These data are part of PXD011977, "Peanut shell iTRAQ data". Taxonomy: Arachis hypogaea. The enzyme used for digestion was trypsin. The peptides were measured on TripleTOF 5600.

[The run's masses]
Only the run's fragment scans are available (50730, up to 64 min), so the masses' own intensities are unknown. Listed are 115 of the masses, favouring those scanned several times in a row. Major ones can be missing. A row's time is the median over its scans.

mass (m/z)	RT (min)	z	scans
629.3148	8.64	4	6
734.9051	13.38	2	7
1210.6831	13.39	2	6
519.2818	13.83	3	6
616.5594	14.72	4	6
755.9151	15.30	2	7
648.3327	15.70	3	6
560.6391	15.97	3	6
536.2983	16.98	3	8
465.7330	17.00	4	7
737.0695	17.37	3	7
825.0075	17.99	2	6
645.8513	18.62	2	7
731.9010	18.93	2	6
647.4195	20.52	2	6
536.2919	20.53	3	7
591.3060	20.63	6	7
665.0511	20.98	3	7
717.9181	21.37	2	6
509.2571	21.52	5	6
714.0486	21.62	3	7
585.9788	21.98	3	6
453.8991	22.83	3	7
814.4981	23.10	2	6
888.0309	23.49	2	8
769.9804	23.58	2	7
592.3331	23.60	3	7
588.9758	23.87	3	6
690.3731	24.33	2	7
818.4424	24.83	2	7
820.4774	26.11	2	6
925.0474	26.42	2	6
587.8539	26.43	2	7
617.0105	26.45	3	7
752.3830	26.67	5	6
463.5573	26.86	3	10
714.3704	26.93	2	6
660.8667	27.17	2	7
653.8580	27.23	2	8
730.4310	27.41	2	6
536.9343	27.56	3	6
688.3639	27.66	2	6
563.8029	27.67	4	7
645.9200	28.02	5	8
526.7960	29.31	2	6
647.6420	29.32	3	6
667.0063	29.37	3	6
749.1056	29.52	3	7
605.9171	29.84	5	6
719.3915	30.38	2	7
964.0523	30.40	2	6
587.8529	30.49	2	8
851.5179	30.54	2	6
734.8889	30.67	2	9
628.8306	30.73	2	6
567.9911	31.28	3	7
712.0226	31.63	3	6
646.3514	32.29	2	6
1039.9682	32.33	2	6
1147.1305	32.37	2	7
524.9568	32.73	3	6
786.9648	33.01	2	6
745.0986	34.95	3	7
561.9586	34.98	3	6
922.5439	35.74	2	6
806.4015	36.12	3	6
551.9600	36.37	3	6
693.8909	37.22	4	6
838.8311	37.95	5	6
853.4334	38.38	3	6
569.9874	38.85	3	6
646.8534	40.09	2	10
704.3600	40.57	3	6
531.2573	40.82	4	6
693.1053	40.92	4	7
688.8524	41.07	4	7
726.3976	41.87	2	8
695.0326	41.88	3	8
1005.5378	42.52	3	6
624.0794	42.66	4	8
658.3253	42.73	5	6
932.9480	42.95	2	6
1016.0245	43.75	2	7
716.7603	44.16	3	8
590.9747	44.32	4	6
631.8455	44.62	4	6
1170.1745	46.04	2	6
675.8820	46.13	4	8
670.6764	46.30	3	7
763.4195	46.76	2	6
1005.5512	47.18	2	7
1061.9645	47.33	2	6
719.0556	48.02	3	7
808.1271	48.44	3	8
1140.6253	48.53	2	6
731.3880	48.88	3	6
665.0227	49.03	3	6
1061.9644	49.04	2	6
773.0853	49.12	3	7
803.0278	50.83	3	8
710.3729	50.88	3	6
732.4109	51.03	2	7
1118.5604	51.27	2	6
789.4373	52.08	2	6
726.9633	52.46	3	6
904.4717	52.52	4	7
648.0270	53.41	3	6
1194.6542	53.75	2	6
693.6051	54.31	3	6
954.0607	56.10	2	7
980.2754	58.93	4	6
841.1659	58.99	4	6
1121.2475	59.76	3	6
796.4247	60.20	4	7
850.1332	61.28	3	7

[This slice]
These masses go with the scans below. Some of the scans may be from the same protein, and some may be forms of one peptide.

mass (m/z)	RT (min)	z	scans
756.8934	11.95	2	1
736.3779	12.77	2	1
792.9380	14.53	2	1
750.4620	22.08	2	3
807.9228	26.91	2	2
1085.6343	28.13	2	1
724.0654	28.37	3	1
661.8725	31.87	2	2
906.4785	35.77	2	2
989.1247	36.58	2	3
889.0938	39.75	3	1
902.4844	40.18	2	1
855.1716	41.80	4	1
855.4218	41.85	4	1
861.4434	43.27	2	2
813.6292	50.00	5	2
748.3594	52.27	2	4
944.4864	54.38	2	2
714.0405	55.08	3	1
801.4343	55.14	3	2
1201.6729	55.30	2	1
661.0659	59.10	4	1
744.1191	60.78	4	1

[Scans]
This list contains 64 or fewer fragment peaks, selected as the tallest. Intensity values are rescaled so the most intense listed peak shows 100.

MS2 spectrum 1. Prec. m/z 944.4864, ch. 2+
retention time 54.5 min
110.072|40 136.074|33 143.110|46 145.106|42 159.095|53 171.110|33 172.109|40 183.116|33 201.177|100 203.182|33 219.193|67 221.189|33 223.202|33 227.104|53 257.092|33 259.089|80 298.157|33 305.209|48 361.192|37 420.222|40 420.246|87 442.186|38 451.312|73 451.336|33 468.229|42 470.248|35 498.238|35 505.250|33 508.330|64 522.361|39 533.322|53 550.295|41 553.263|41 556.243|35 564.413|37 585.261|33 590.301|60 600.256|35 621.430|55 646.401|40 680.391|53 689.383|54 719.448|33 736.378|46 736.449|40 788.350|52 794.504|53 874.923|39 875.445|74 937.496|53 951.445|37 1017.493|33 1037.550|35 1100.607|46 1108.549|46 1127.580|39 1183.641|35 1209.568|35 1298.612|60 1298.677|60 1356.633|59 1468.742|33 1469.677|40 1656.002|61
Suggested sequence: (+304.21)-DIFQEVFDTQWR, 0.99
Peak assignments: y2 at 361.192, b1 at 420.246, b2 at 533.322, y4 at 590.301, b3 at 680.391, b5 at 937.496, b7 at 1183.641, b8 at 1298.677, y11 at 1468.742

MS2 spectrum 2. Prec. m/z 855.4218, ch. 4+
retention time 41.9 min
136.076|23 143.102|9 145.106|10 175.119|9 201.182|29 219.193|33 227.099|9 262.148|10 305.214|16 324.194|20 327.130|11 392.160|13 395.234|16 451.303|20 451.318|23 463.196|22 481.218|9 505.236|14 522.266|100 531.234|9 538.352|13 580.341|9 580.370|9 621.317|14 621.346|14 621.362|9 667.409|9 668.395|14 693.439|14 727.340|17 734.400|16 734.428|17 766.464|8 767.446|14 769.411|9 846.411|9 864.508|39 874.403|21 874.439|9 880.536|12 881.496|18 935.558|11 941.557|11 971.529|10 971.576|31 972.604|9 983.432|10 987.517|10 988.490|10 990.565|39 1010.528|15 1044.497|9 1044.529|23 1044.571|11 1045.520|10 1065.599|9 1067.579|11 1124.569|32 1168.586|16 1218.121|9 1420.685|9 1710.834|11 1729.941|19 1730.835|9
Suggested sequence: (+304.21)-GSYDFLGVNYYSTYYAENAAPTTNK(+304.21) isolated at M+1, 0.65; or (+304.21)-GSYDFLGVNYYSTYYAEN(+0.98)AAPTTNK(+304.21), 0.15; or (+304.21)-GSYDFLGVN(+0.98)YYSTYYAENAAPTTNK(+304.21), 0.10
Peak assignments (first sequence): imm Y at 136.076, cleaved tag at 305.214, y1 at 451.318, y4 at 767.446, y5 at 864.508, b5 at 874.439, y6 at 935.558, b6 at 987.517, b7 at 1044.529, b10 at 1420.685, y13-17 at 1730.835

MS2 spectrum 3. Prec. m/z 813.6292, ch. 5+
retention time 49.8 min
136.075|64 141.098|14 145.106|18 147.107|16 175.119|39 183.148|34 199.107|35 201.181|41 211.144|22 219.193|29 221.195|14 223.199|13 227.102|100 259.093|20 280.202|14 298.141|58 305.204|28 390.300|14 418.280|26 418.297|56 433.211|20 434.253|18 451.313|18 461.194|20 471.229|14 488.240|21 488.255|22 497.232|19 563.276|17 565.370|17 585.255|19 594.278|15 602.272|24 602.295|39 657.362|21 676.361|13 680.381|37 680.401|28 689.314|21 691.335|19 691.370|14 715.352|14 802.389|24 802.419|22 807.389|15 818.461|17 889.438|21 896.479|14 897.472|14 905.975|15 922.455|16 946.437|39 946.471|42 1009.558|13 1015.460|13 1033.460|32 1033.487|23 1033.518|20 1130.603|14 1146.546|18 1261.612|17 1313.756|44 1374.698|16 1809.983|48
Suggested sequence: (+304.21)-IFN(+0.98)GSGK(+304.21)PIDNGPPILPEAYLDISGSSINPSER, 0.90
Peak assignments: imm Y at 136.075, y1 at 175.119, PEA internal at 298.141, a1 at 390.300, b1 at 418.297, y4-17 at 471.229, y4 at 488.240, b2 at 565.370, y5-17 at 585.255, y5 at 602.295, b3 at 680.401, PEAYLD internal at 689.314, y7 at 802.419, y8 at 889.438, b12-18(2+) at 896.479, y9 at 946.471, y10 at 1033.487, y12 at 1261.612, b7 at 1313.756, y13 at 1374.698, b12 at 1809.983

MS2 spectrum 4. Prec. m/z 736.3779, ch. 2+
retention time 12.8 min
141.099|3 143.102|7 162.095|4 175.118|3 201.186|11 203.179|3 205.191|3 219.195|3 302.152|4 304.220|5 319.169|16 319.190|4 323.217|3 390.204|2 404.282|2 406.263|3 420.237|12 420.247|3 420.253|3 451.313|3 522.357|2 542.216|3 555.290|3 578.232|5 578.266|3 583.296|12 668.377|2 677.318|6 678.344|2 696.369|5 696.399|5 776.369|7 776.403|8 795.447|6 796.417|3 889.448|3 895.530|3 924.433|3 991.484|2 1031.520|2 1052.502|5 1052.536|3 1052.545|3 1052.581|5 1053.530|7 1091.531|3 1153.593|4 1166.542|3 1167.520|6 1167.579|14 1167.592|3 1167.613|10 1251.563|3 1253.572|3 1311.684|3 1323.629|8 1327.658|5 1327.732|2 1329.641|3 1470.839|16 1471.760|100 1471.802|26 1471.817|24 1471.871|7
Suggested sequence: (+304.21)-DYIVVGSDSGR, 0.99
Peak assignments: y1 at 175.118, y3 at 319.169, b1 at 420.237, b2 at 583.296, a3 at 668.377, y7 at 677.318, b3 at 696.399, y8 at 776.403, b4 at 795.447, y10 at 1052.536, b8 at 1153.593, precursor at 1471.760

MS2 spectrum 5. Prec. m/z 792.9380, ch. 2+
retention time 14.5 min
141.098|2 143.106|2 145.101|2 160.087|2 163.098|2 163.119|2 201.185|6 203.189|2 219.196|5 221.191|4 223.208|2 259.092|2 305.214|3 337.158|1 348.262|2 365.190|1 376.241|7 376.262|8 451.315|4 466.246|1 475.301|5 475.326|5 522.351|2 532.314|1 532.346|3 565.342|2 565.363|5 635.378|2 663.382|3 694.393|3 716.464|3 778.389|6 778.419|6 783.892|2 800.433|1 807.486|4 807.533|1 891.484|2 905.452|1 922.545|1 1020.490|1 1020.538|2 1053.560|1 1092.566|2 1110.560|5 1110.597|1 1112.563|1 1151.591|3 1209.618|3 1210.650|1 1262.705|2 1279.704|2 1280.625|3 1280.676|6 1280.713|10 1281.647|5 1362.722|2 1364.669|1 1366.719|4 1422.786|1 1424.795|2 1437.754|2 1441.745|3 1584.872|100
Suggested sequence: (+304.21)-AVGMDLEGGK(+304.21), 0.99
Peak assignments: cleaved tag at 305.214, y1 at 451.315, b2 at 475.326, b3 at 532.346, y3 at 565.363, b4 at 663.382, y4 at 694.393, b5 at 778.419, y5 at 807.486, b6 at 891.484, b7 at 1020.538, y7 at 1053.560, y8-18 at 1092.566, y8 at 1110.560

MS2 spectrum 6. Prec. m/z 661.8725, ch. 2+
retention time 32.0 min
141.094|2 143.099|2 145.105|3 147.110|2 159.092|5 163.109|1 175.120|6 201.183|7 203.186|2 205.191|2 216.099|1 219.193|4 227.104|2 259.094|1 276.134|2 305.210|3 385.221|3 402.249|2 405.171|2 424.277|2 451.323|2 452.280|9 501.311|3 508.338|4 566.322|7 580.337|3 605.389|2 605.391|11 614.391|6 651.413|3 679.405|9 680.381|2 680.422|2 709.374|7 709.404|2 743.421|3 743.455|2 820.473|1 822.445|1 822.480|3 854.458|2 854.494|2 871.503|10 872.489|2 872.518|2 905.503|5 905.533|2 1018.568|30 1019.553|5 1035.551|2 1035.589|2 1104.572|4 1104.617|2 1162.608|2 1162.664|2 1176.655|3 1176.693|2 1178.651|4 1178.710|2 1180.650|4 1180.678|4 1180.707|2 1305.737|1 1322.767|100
Suggested sequence: (+304.21)-FQEIVNIR, 0.99
Peak assignments: y1 at 175.120, y3-17 at 385.221, y3 at 402.249, b1 at 452.280, y4 at 501.311, b2 at 580.337, y5 at 614.391, b3 at 709.374, y6 at 743.455, b4 at 822.480, y7-17 at 854.458, y7 at 871.503, b6-17 at 1018.568, b6 at 1035.589

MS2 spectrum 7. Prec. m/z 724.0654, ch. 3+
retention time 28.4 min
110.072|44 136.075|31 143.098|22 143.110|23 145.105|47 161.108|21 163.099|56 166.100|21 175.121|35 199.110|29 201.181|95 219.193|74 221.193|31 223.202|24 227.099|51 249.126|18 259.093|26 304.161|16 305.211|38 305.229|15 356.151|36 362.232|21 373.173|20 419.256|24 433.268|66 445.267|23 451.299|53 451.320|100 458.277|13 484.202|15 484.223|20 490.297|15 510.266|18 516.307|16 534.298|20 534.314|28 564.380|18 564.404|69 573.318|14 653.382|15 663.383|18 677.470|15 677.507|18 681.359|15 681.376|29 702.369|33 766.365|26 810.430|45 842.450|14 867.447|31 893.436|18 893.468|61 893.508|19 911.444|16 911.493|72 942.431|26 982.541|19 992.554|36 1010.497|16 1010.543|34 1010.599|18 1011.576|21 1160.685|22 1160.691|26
Suggested sequence: (+304.21)-QTFETVPEEQLLK(+304.21), 0.99
Peak assignments: cleaved tag at 305.211, b1 at 433.268, y1 at 451.320, PEEQ internal at 484.202, b2-18 at 516.307, b2 at 534.314, y2 at 564.404, a3 at 653.382, b3-18 at 663.383, b3 at 681.376, b4 at 810.430, b5-18 at 893.468, b5 at 911.493, b6-18 at 992.554, b6 at 1010.543, y7 at 1160.685

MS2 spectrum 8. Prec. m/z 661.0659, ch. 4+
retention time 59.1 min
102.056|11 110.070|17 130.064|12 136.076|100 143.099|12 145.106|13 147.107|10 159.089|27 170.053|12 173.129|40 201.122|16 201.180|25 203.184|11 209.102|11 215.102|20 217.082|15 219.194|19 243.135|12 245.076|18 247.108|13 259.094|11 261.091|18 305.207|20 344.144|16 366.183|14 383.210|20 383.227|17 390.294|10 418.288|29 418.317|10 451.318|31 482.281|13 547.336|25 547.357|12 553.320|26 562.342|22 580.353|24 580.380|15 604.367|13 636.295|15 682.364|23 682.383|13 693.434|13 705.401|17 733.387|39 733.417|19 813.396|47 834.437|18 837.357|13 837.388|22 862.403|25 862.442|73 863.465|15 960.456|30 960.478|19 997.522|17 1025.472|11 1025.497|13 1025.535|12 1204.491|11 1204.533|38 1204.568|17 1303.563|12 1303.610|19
Suggested sequence: (+304.21)-LEGEEYLSIVDEFMEAVHAR, 0.99
Peak assignments: imm H at 110.070, imm Y at 136.076, VDE internal at 344.144, y3-17 at 366.183, y3 at 383.210, a1 at 390.294, y4 at 482.281, b2 at 547.336, y5 at 553.320, b3 at 604.367, y6 at 682.364, a4 at 705.401, b4 at 733.417, y7 at 813.396, b5 at 862.442, y8 at 960.478, b6 at 1025.497, y10 at 1204.533, y11 at 1303.610

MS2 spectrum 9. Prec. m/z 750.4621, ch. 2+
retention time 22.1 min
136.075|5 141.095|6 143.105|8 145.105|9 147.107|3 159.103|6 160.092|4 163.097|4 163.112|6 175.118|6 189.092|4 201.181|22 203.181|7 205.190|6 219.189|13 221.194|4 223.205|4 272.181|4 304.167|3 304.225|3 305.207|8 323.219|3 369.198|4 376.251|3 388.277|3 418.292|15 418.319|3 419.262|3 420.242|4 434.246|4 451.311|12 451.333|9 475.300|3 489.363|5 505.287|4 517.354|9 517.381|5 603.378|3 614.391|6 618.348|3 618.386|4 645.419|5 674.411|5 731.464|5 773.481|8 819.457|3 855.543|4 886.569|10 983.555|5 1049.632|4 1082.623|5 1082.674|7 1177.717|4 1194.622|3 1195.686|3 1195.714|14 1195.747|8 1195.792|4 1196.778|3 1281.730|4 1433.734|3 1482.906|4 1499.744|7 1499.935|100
Suggested sequence: (+304.21)-LVQQLYK(+304.21), 0.60; or another sequence or form, 0.40
Peak assignments: imm Y at 136.075, b1 at 418.292, y1 at 451.311, a2 at 489.363, y2 at 614.391, b3 at 645.419, b4 at 773.481, b5 at 886.569, b6 at 1049.632, precursor at 1499.935

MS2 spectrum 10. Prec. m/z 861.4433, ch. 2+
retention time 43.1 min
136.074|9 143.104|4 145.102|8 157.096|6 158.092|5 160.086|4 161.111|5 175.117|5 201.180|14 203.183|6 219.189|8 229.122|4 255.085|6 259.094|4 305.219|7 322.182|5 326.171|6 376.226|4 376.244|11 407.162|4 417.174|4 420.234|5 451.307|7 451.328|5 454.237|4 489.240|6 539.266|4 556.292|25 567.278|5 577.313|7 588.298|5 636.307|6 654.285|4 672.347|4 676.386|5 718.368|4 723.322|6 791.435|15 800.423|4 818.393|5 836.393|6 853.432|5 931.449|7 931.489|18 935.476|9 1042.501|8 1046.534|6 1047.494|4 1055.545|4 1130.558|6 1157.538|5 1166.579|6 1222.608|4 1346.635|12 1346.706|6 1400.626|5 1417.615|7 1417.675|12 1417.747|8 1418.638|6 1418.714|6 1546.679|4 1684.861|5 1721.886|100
Suggested sequence: (+304.21)-ASNVDLFDAYFR, 0.99
Peak assignments: imm Y at 136.074, y1-17 at 158.092, y1 at 175.117, y2 at 322.182, b1 at 376.244, y4-17 at 539.266, y4 at 556.292, b3 at 577.313, y5-17 at 654.285, b4 at 676.386, b5 at 791.435, y6 at 818.393, y7 at 931.449, b8 at 1166.579, y11 at 1346.635

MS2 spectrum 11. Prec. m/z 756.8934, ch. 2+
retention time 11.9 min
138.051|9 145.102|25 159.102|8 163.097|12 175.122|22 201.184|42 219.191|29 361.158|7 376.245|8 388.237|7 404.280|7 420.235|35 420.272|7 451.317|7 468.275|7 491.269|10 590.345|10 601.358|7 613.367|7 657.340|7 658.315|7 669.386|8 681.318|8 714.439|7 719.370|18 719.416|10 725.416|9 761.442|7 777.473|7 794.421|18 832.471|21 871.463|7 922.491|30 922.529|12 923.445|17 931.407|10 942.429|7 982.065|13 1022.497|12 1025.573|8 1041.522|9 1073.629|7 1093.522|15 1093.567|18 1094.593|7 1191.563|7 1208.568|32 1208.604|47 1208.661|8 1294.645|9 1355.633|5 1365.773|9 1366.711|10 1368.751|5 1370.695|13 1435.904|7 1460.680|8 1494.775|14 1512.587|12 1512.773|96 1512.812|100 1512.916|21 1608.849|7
Suggested sequence: (+304.21)-DAVEIYNTQR, 0.99
Peak assignments: y1 at 175.122, b1 at 420.235, b2 at 491.269, b3 at 590.345, y5 at 681.318, y6 at 794.421, b5 at 832.471, y7 at 923.445, y9 at 1093.567

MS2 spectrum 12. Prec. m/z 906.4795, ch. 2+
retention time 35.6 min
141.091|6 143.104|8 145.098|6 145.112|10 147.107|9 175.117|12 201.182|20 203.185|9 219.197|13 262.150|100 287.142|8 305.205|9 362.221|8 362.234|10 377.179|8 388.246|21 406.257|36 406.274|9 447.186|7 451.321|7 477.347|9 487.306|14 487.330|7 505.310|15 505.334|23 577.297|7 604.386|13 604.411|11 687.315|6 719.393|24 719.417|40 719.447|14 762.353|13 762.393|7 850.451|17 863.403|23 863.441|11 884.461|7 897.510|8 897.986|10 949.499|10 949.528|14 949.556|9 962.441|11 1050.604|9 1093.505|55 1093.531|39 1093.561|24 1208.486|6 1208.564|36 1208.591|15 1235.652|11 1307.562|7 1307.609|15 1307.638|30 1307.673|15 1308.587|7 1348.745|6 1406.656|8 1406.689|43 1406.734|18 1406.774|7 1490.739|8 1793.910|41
Suggested sequence: (+304.21)-TVVDMVTGQLSDSR, 0.99
Peak assignments: y1 at 175.117, y2 at 262.150, y3 at 377.179, b1 at 406.257, y4-17 at 447.186, b2 at 505.334, y5 at 577.297, b3 at 604.386, b4 at 719.417, b5 at 850.451, b6 at 949.528, y10 at 1093.531, y11 at 1208.564, b9 at 1235.652, y12 at 1307.638, b10 at 1348.745, y13 at 1406.689

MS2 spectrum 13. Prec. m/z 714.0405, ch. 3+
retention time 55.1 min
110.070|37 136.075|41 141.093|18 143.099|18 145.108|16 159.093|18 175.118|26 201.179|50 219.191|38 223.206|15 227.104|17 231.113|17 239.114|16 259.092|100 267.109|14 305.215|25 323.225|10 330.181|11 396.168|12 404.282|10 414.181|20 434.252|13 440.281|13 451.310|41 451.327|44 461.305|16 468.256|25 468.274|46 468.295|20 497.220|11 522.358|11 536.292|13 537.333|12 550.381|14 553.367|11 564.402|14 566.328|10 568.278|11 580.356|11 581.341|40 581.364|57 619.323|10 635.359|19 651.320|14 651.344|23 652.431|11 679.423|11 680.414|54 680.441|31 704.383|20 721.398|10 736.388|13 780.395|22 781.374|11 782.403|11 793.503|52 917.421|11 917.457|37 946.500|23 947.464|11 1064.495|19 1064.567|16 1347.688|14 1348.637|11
Suggested sequence: (+304.21)-YLVLPWFHEFTVER, 0.99
Peak assignments: imm H at 110.070, imm Y at 136.075, imm W at 159.093, y1 at 175.118, a1 at 440.281, b1 at 468.274, a2 at 553.367, b2 at 581.364, y5 at 651.344, a3 at 652.431, b3 at 680.441, y6 at 780.395, b4 at 793.503, y7 at 917.457, y8 at 1064.495

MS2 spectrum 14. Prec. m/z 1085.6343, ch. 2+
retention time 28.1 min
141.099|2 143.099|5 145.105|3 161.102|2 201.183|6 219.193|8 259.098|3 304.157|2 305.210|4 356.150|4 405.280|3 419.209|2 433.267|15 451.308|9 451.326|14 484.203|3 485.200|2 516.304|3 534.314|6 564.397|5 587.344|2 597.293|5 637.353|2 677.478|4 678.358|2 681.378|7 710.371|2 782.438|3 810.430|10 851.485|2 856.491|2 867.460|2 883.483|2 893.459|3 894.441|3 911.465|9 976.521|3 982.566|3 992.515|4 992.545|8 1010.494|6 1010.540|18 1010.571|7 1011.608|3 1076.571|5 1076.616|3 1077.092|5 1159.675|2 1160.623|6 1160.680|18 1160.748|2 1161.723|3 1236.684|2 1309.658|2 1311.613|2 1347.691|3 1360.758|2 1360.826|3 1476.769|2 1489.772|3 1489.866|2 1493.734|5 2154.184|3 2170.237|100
Same neutral mass as scan 7, in a different charge state and at about the same time. Shared peaks include that scan's b1, b2, b3, b4, b6, y1, y2 and y7.
Suggested sequence: (+304.21)-QTFETVPEEQLLK(+304.21), 0.99
Peak assignments: cleaved tag at 305.210, a1 at 405.280, b1 at 433.267, y1 at 451.326, PEEQ internal at 484.203, b2-18 at 516.304, b2 at 534.314, y2 at 564.397, y3 at 677.478, b3 at 681.378, PEEQLL internal at 710.371, b4 at 810.430, a5 at 883.483, b5-18 at 893.459, b5-17 at 894.441, b5 at 911.465, b6-18 at 992.545, b6 at 1010.540, precursor-18(2+) at 1076.616, precursor-17(2+) at 1077.092, y7 at 1160.680, b9-18 at 1347.691, y9 at 1360.826, y10 at 1489.866, b10 at 1493.734

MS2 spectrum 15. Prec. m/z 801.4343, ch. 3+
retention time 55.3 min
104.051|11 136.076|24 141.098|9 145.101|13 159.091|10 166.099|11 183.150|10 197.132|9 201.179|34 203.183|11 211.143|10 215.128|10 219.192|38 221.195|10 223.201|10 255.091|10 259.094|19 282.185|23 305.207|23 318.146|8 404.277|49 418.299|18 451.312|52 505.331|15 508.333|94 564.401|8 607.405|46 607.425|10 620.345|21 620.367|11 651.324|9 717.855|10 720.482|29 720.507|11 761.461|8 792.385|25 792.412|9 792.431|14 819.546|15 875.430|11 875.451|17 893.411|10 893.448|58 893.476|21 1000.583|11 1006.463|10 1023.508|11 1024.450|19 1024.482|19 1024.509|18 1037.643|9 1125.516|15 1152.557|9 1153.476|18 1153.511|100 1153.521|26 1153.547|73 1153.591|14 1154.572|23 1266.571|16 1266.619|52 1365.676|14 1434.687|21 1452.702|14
Suggested sequence: (+304.21)-VTDGDTMEIVSMVLVGK(+304.21), 0.99
Peak assignments: imm M at 104.051, cleaved tag at 305.207, VSM internal at 318.146, b1 at 404.277, y1 at 451.312, b2 at 505.331, y2 at 508.333, y3 at 607.405, b3 at 620.345, y4 at 720.482, b5 at 792.412, y5 at 819.546, b6-18 at 875.451, b6 at 893.448, b7-18 at 1006.463, b7 at 1024.482, y7 at 1037.643, b8 at 1153.547, b9 at 1266.619, b10 at 1365.676, b11-18 at 1434.687, b11 at 1452.702

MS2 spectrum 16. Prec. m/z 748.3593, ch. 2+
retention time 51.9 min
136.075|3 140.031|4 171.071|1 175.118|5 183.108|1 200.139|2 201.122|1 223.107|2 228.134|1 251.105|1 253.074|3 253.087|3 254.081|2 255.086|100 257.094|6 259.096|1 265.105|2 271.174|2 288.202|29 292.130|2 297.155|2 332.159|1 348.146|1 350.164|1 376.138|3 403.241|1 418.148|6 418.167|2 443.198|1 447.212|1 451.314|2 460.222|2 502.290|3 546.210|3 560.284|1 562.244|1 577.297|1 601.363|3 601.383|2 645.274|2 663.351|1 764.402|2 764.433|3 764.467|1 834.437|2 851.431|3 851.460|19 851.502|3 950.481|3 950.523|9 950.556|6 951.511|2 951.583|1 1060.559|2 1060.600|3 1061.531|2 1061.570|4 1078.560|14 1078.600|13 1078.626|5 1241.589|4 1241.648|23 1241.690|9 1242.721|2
Suggested sequence: unknown

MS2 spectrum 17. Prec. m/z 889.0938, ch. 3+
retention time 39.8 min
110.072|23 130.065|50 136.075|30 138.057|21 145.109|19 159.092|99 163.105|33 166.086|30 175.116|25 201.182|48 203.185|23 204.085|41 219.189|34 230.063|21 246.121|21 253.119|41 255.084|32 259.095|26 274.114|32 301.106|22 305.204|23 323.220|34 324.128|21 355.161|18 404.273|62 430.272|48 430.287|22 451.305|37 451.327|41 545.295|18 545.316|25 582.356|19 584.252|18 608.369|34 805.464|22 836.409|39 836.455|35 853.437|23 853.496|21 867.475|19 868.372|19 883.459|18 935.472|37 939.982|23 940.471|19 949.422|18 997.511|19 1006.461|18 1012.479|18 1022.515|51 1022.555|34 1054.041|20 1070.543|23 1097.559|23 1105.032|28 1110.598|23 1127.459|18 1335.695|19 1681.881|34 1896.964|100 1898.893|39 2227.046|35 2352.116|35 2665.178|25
Suggested sequence: not identified

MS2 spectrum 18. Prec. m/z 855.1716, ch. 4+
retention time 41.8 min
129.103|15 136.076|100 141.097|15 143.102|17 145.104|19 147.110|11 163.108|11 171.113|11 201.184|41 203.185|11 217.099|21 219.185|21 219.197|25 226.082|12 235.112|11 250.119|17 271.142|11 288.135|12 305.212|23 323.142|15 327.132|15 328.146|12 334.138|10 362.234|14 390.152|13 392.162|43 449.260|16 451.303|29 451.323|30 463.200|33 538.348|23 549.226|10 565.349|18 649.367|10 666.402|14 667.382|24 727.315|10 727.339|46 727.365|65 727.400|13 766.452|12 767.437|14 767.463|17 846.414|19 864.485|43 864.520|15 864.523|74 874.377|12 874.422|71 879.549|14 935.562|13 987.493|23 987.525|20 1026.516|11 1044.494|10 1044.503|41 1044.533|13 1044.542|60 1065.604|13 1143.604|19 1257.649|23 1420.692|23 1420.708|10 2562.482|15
Suggested sequence: (+304.21)-GSYDFLGVNYYSTYYAENAAPTTNK(+304.21), 0.99
Peak assignments: imm Y at 136.076, GVN internal at 271.142, cleaved tag at 305.212, b1 at 362.234, b2 at 449.260, y1 at 451.323, y3 at 666.402, b4 at 727.365, y4 at 767.463, y5 at 864.520, b5 at 874.422, y6 at 935.562, b6 at 987.493, b7-18 at 1026.516, b7 at 1044.533, b8 at 1143.604, b9 at 1257.649, b10 at 1420.708

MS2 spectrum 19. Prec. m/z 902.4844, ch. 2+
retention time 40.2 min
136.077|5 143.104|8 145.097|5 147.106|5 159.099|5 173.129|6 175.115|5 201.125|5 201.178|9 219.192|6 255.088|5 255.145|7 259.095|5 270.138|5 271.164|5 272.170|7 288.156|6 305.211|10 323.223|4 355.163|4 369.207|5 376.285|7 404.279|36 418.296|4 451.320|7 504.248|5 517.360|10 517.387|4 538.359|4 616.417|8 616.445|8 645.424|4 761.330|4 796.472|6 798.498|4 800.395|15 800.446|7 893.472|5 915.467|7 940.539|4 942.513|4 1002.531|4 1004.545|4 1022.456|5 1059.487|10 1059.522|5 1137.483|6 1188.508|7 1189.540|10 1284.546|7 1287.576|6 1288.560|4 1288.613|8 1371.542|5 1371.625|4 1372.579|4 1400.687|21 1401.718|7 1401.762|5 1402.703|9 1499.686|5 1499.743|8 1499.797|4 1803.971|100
Suggested sequence: (+304.21)-VLVEGSDFYAFPR, 0.99
Peak assignments: imm Y at 136.077, y1 at 175.115, y2-17 at 255.145, y2 at 272.170, cleaved tag at 305.211, a1 at 376.285, b1 at 404.279, b2 at 517.360, b3 at 616.445, y6 at 800.395, precursor-18(2+) at 893.472, b7 at 1004.545, y9 at 1059.487, y10 at 1188.508, y11 at 1287.576, y12 at 1400.687

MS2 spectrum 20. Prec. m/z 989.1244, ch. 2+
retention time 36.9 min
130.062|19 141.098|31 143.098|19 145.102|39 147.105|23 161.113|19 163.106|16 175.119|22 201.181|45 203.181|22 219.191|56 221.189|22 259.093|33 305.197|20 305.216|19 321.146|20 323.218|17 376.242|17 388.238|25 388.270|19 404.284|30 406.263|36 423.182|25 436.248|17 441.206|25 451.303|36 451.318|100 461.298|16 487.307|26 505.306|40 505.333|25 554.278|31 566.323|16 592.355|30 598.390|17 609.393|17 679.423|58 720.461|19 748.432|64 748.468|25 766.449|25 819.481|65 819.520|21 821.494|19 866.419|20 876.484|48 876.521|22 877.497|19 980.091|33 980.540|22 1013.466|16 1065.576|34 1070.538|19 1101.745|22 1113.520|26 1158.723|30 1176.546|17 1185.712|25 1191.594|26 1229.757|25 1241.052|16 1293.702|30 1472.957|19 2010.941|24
Suggested sequence: (+304.21)-TVSGVAGPLVILDK(+304.21), 0.99
Peak assignments: b1 at 406.263, y1 at 451.318, b2-18 at 487.307, b2 at 505.333, b3 at 592.355, y3 at 679.423, b5 at 748.432, b6 at 819.481, b7 at 876.521, precursor-18(2+) at 980.091, y8 at 1158.723, b10 at 1185.712, y9 at 1229.757

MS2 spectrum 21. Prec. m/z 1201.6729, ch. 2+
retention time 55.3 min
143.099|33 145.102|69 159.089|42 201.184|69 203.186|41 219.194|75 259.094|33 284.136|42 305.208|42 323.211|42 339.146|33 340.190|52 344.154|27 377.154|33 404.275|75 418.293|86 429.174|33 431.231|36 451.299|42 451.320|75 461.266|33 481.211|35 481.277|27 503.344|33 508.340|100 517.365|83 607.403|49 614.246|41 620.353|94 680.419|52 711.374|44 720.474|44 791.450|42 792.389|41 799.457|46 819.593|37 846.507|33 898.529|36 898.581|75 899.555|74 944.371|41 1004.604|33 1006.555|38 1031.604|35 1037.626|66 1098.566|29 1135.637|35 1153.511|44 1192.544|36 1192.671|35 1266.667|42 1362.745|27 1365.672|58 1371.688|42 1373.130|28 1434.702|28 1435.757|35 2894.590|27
The same neutral mass as scan 15, in a different charge state and at about the same time. Recurring here: that scan's b1, b3, b10, y1, y2, y3, y4 and y7.
Suggested sequence: (+304.21)-VTDGDTMEIVSMVLVGK(+304.21), 0.90
Peak assignments: cleaved tag at 305.208, b1 at 404.275, IVSM internal at 431.231, y1 at 451.320, y2 at 508.340, y3 at 607.403, b3 at 620.353, y4 at 720.474, b5 at 792.389, y7 at 1037.626, b8 at 1153.511, precursor-18(2+) at 1192.671, b10 at 1365.672, b11-18 at 1434.702

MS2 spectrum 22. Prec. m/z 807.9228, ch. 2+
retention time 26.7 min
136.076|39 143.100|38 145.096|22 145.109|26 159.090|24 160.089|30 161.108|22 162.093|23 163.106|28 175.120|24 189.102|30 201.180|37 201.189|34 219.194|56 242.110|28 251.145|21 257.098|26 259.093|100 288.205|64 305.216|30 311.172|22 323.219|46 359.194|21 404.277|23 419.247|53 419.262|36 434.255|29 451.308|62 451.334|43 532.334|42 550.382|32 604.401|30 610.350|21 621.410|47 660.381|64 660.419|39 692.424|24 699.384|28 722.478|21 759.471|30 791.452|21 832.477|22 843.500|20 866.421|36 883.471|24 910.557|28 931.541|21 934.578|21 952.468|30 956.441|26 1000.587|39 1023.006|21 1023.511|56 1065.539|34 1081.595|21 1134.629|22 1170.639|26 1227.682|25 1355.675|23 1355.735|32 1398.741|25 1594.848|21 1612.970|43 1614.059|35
Suggested sequence: no reliable match

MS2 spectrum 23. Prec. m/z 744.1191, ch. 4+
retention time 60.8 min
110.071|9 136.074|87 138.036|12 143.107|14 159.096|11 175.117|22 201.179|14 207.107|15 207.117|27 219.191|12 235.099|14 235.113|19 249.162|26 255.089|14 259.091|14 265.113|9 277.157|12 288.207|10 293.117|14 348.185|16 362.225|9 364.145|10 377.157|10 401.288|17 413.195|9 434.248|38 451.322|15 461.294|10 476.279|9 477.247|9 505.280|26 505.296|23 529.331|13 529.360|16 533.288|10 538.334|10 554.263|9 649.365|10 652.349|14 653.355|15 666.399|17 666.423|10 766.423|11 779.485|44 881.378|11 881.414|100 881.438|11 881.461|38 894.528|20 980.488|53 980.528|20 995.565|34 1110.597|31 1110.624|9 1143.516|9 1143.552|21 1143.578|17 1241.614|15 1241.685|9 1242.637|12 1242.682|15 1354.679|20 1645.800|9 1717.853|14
Suggested sequence: (+304.21)-EAFNDVYIAYELMDTDLHQIIR, 0.99
Peak assignments: imm H at 110.071, imm Y at 136.074, y1 at 175.117, y2 at 288.207, y3 at 401.288, b1 at 434.248, b2 at 505.296, y5-17 at 649.365, b3 at 652.349, y5 at 666.399, y6 at 779.485, b5 at 881.438, y7 at 894.528, b6 at 980.488, y8 at 995.565, y9 at 1110.597, b7 at 1143.552, y10 at 1241.614, y14 at 1717.853

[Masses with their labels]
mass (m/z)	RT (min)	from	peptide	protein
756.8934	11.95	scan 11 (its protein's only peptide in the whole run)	(+304.21)-DAVEIYNTQR	Protein ECERIFERUM 7 (A0A445D6L4) (rests on one peptide)
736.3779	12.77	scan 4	(+304.21)-DYIVVGSDSGR	Splicing factor 3B subunit (A0A445BDU9)
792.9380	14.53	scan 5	(+304.21)-AVGMDLEGGK(+304.21)	tyrosine--tRNA ligase (A0A445E7G1)
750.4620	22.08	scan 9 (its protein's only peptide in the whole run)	(+304.21)-LVQQLYK(+304.21) (uncertain)	ACT domain-containing protein (A0A445DN93), if the peptide is right (rests on one peptide)
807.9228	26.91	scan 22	unlabelled	-
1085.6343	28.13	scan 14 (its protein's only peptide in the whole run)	(+304.21)-QTFETVPEEQLLK(+304.21)	GRAM domain-containing protein (A0A445BTK8) (rests on one peptide)
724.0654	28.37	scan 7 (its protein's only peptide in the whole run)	(+304.21)-QTFETVPEEQLLK(+304.21)	GRAM domain-containing protein (A0A445BTK8) (rests on one peptide)
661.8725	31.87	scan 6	(+304.21)-FQEIVNIR	Vacuolar proton pump subunit B (A0A445BE58)
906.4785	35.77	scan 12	(+304.21)-TVVDMVTGQLSDSR	Splicing factor 3B subunit (A0A445BDU9)
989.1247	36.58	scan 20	(+304.21)-TVSGVAGPLVILDK(+304.21)	Vacuolar proton pump subunit B (A0A445BE58)
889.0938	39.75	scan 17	unlabelled	-
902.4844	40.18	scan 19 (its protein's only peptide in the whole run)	(+304.21)-VLVEGSDFYAFPR	Peptidase S9 prolyl oligopeptidase catalytic domain-containing protein (A0A445AP73) (rests on one peptide)
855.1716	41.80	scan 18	(+304.21)-GSYDFLGVNYYSTYYAENAAPTTNK(+304.21)	Beta-glucosidase (A0A445CFB0)
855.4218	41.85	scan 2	(+304.21)-GSYDFLGVNYYSTYYAENAAPTTNK(+304.21) isolated at M+1 (uncertain)	Beta-glucosidase (A0A445CFB0)
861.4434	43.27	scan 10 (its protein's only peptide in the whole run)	(+304.21)-ASNVDLFDAYFR	Uncharacterized protein (A0A444YG39) (rests on one peptide)
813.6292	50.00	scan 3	(+304.21)-IFN(+0.98)GSGK(+304.21)PIDNGPPILPEAYLDISGSSINPSER	Vacuolar proton pump subunit B (A0A445BE58)
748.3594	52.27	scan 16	unlabelled	-
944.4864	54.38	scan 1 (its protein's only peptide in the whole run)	(+304.21)-DIFQEVFDTQWR	Isocitrate dehydrogenase [NADP] (A0A445CF97) (rests on one peptide)
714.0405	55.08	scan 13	(+304.21)-YLVLPWFHEFTVER	tyrosine--tRNA ligase (A0A445E7G1)
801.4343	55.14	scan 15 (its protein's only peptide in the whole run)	(+304.21)-VTDGDTMEIVSMVLVGK(+304.21)	acetylglutamate kinase (A0A444XYC4) (rests on one peptide)
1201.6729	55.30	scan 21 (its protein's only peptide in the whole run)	(+304.21)-VTDGDTMEIVSMVLVGK(+304.21)	acetylglutamate kinase (A0A444XYC4) (rests on one peptide)
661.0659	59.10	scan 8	(+304.21)-LEGEEYLSIVDEFMEAVHAR	Malic enzyme (A0A445ADN6)
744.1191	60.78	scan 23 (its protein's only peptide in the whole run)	(+304.21)-EAFNDVYIAYELMDTDLHQIIR	Mitogen-activated protein kinase (A0A445DQP0) (rests on one peptide)

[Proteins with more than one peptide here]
- Scans 3, 6 and 20: 3 peptides of Vacuolar proton pump subunit B (Ahy_A09g041904, A0A445BE58). These scans cover residues 22-35, 41-48 and 104-136 of its 557 residues.
- Scans 4 and 12: 2 peptides of Splicing factor 3B subunit (Ahy_A09g041801, A0A445BDU9). These scans cover residues 75-85 and 672-685 of its 1214 residues.
- Scans 5 and 13: 2 peptides of tyrosine--tRNA ligase (Ahy_A02g005636, A0A445E7G1). These scans cover residues 125-134 and 292-305 of its 845 residues.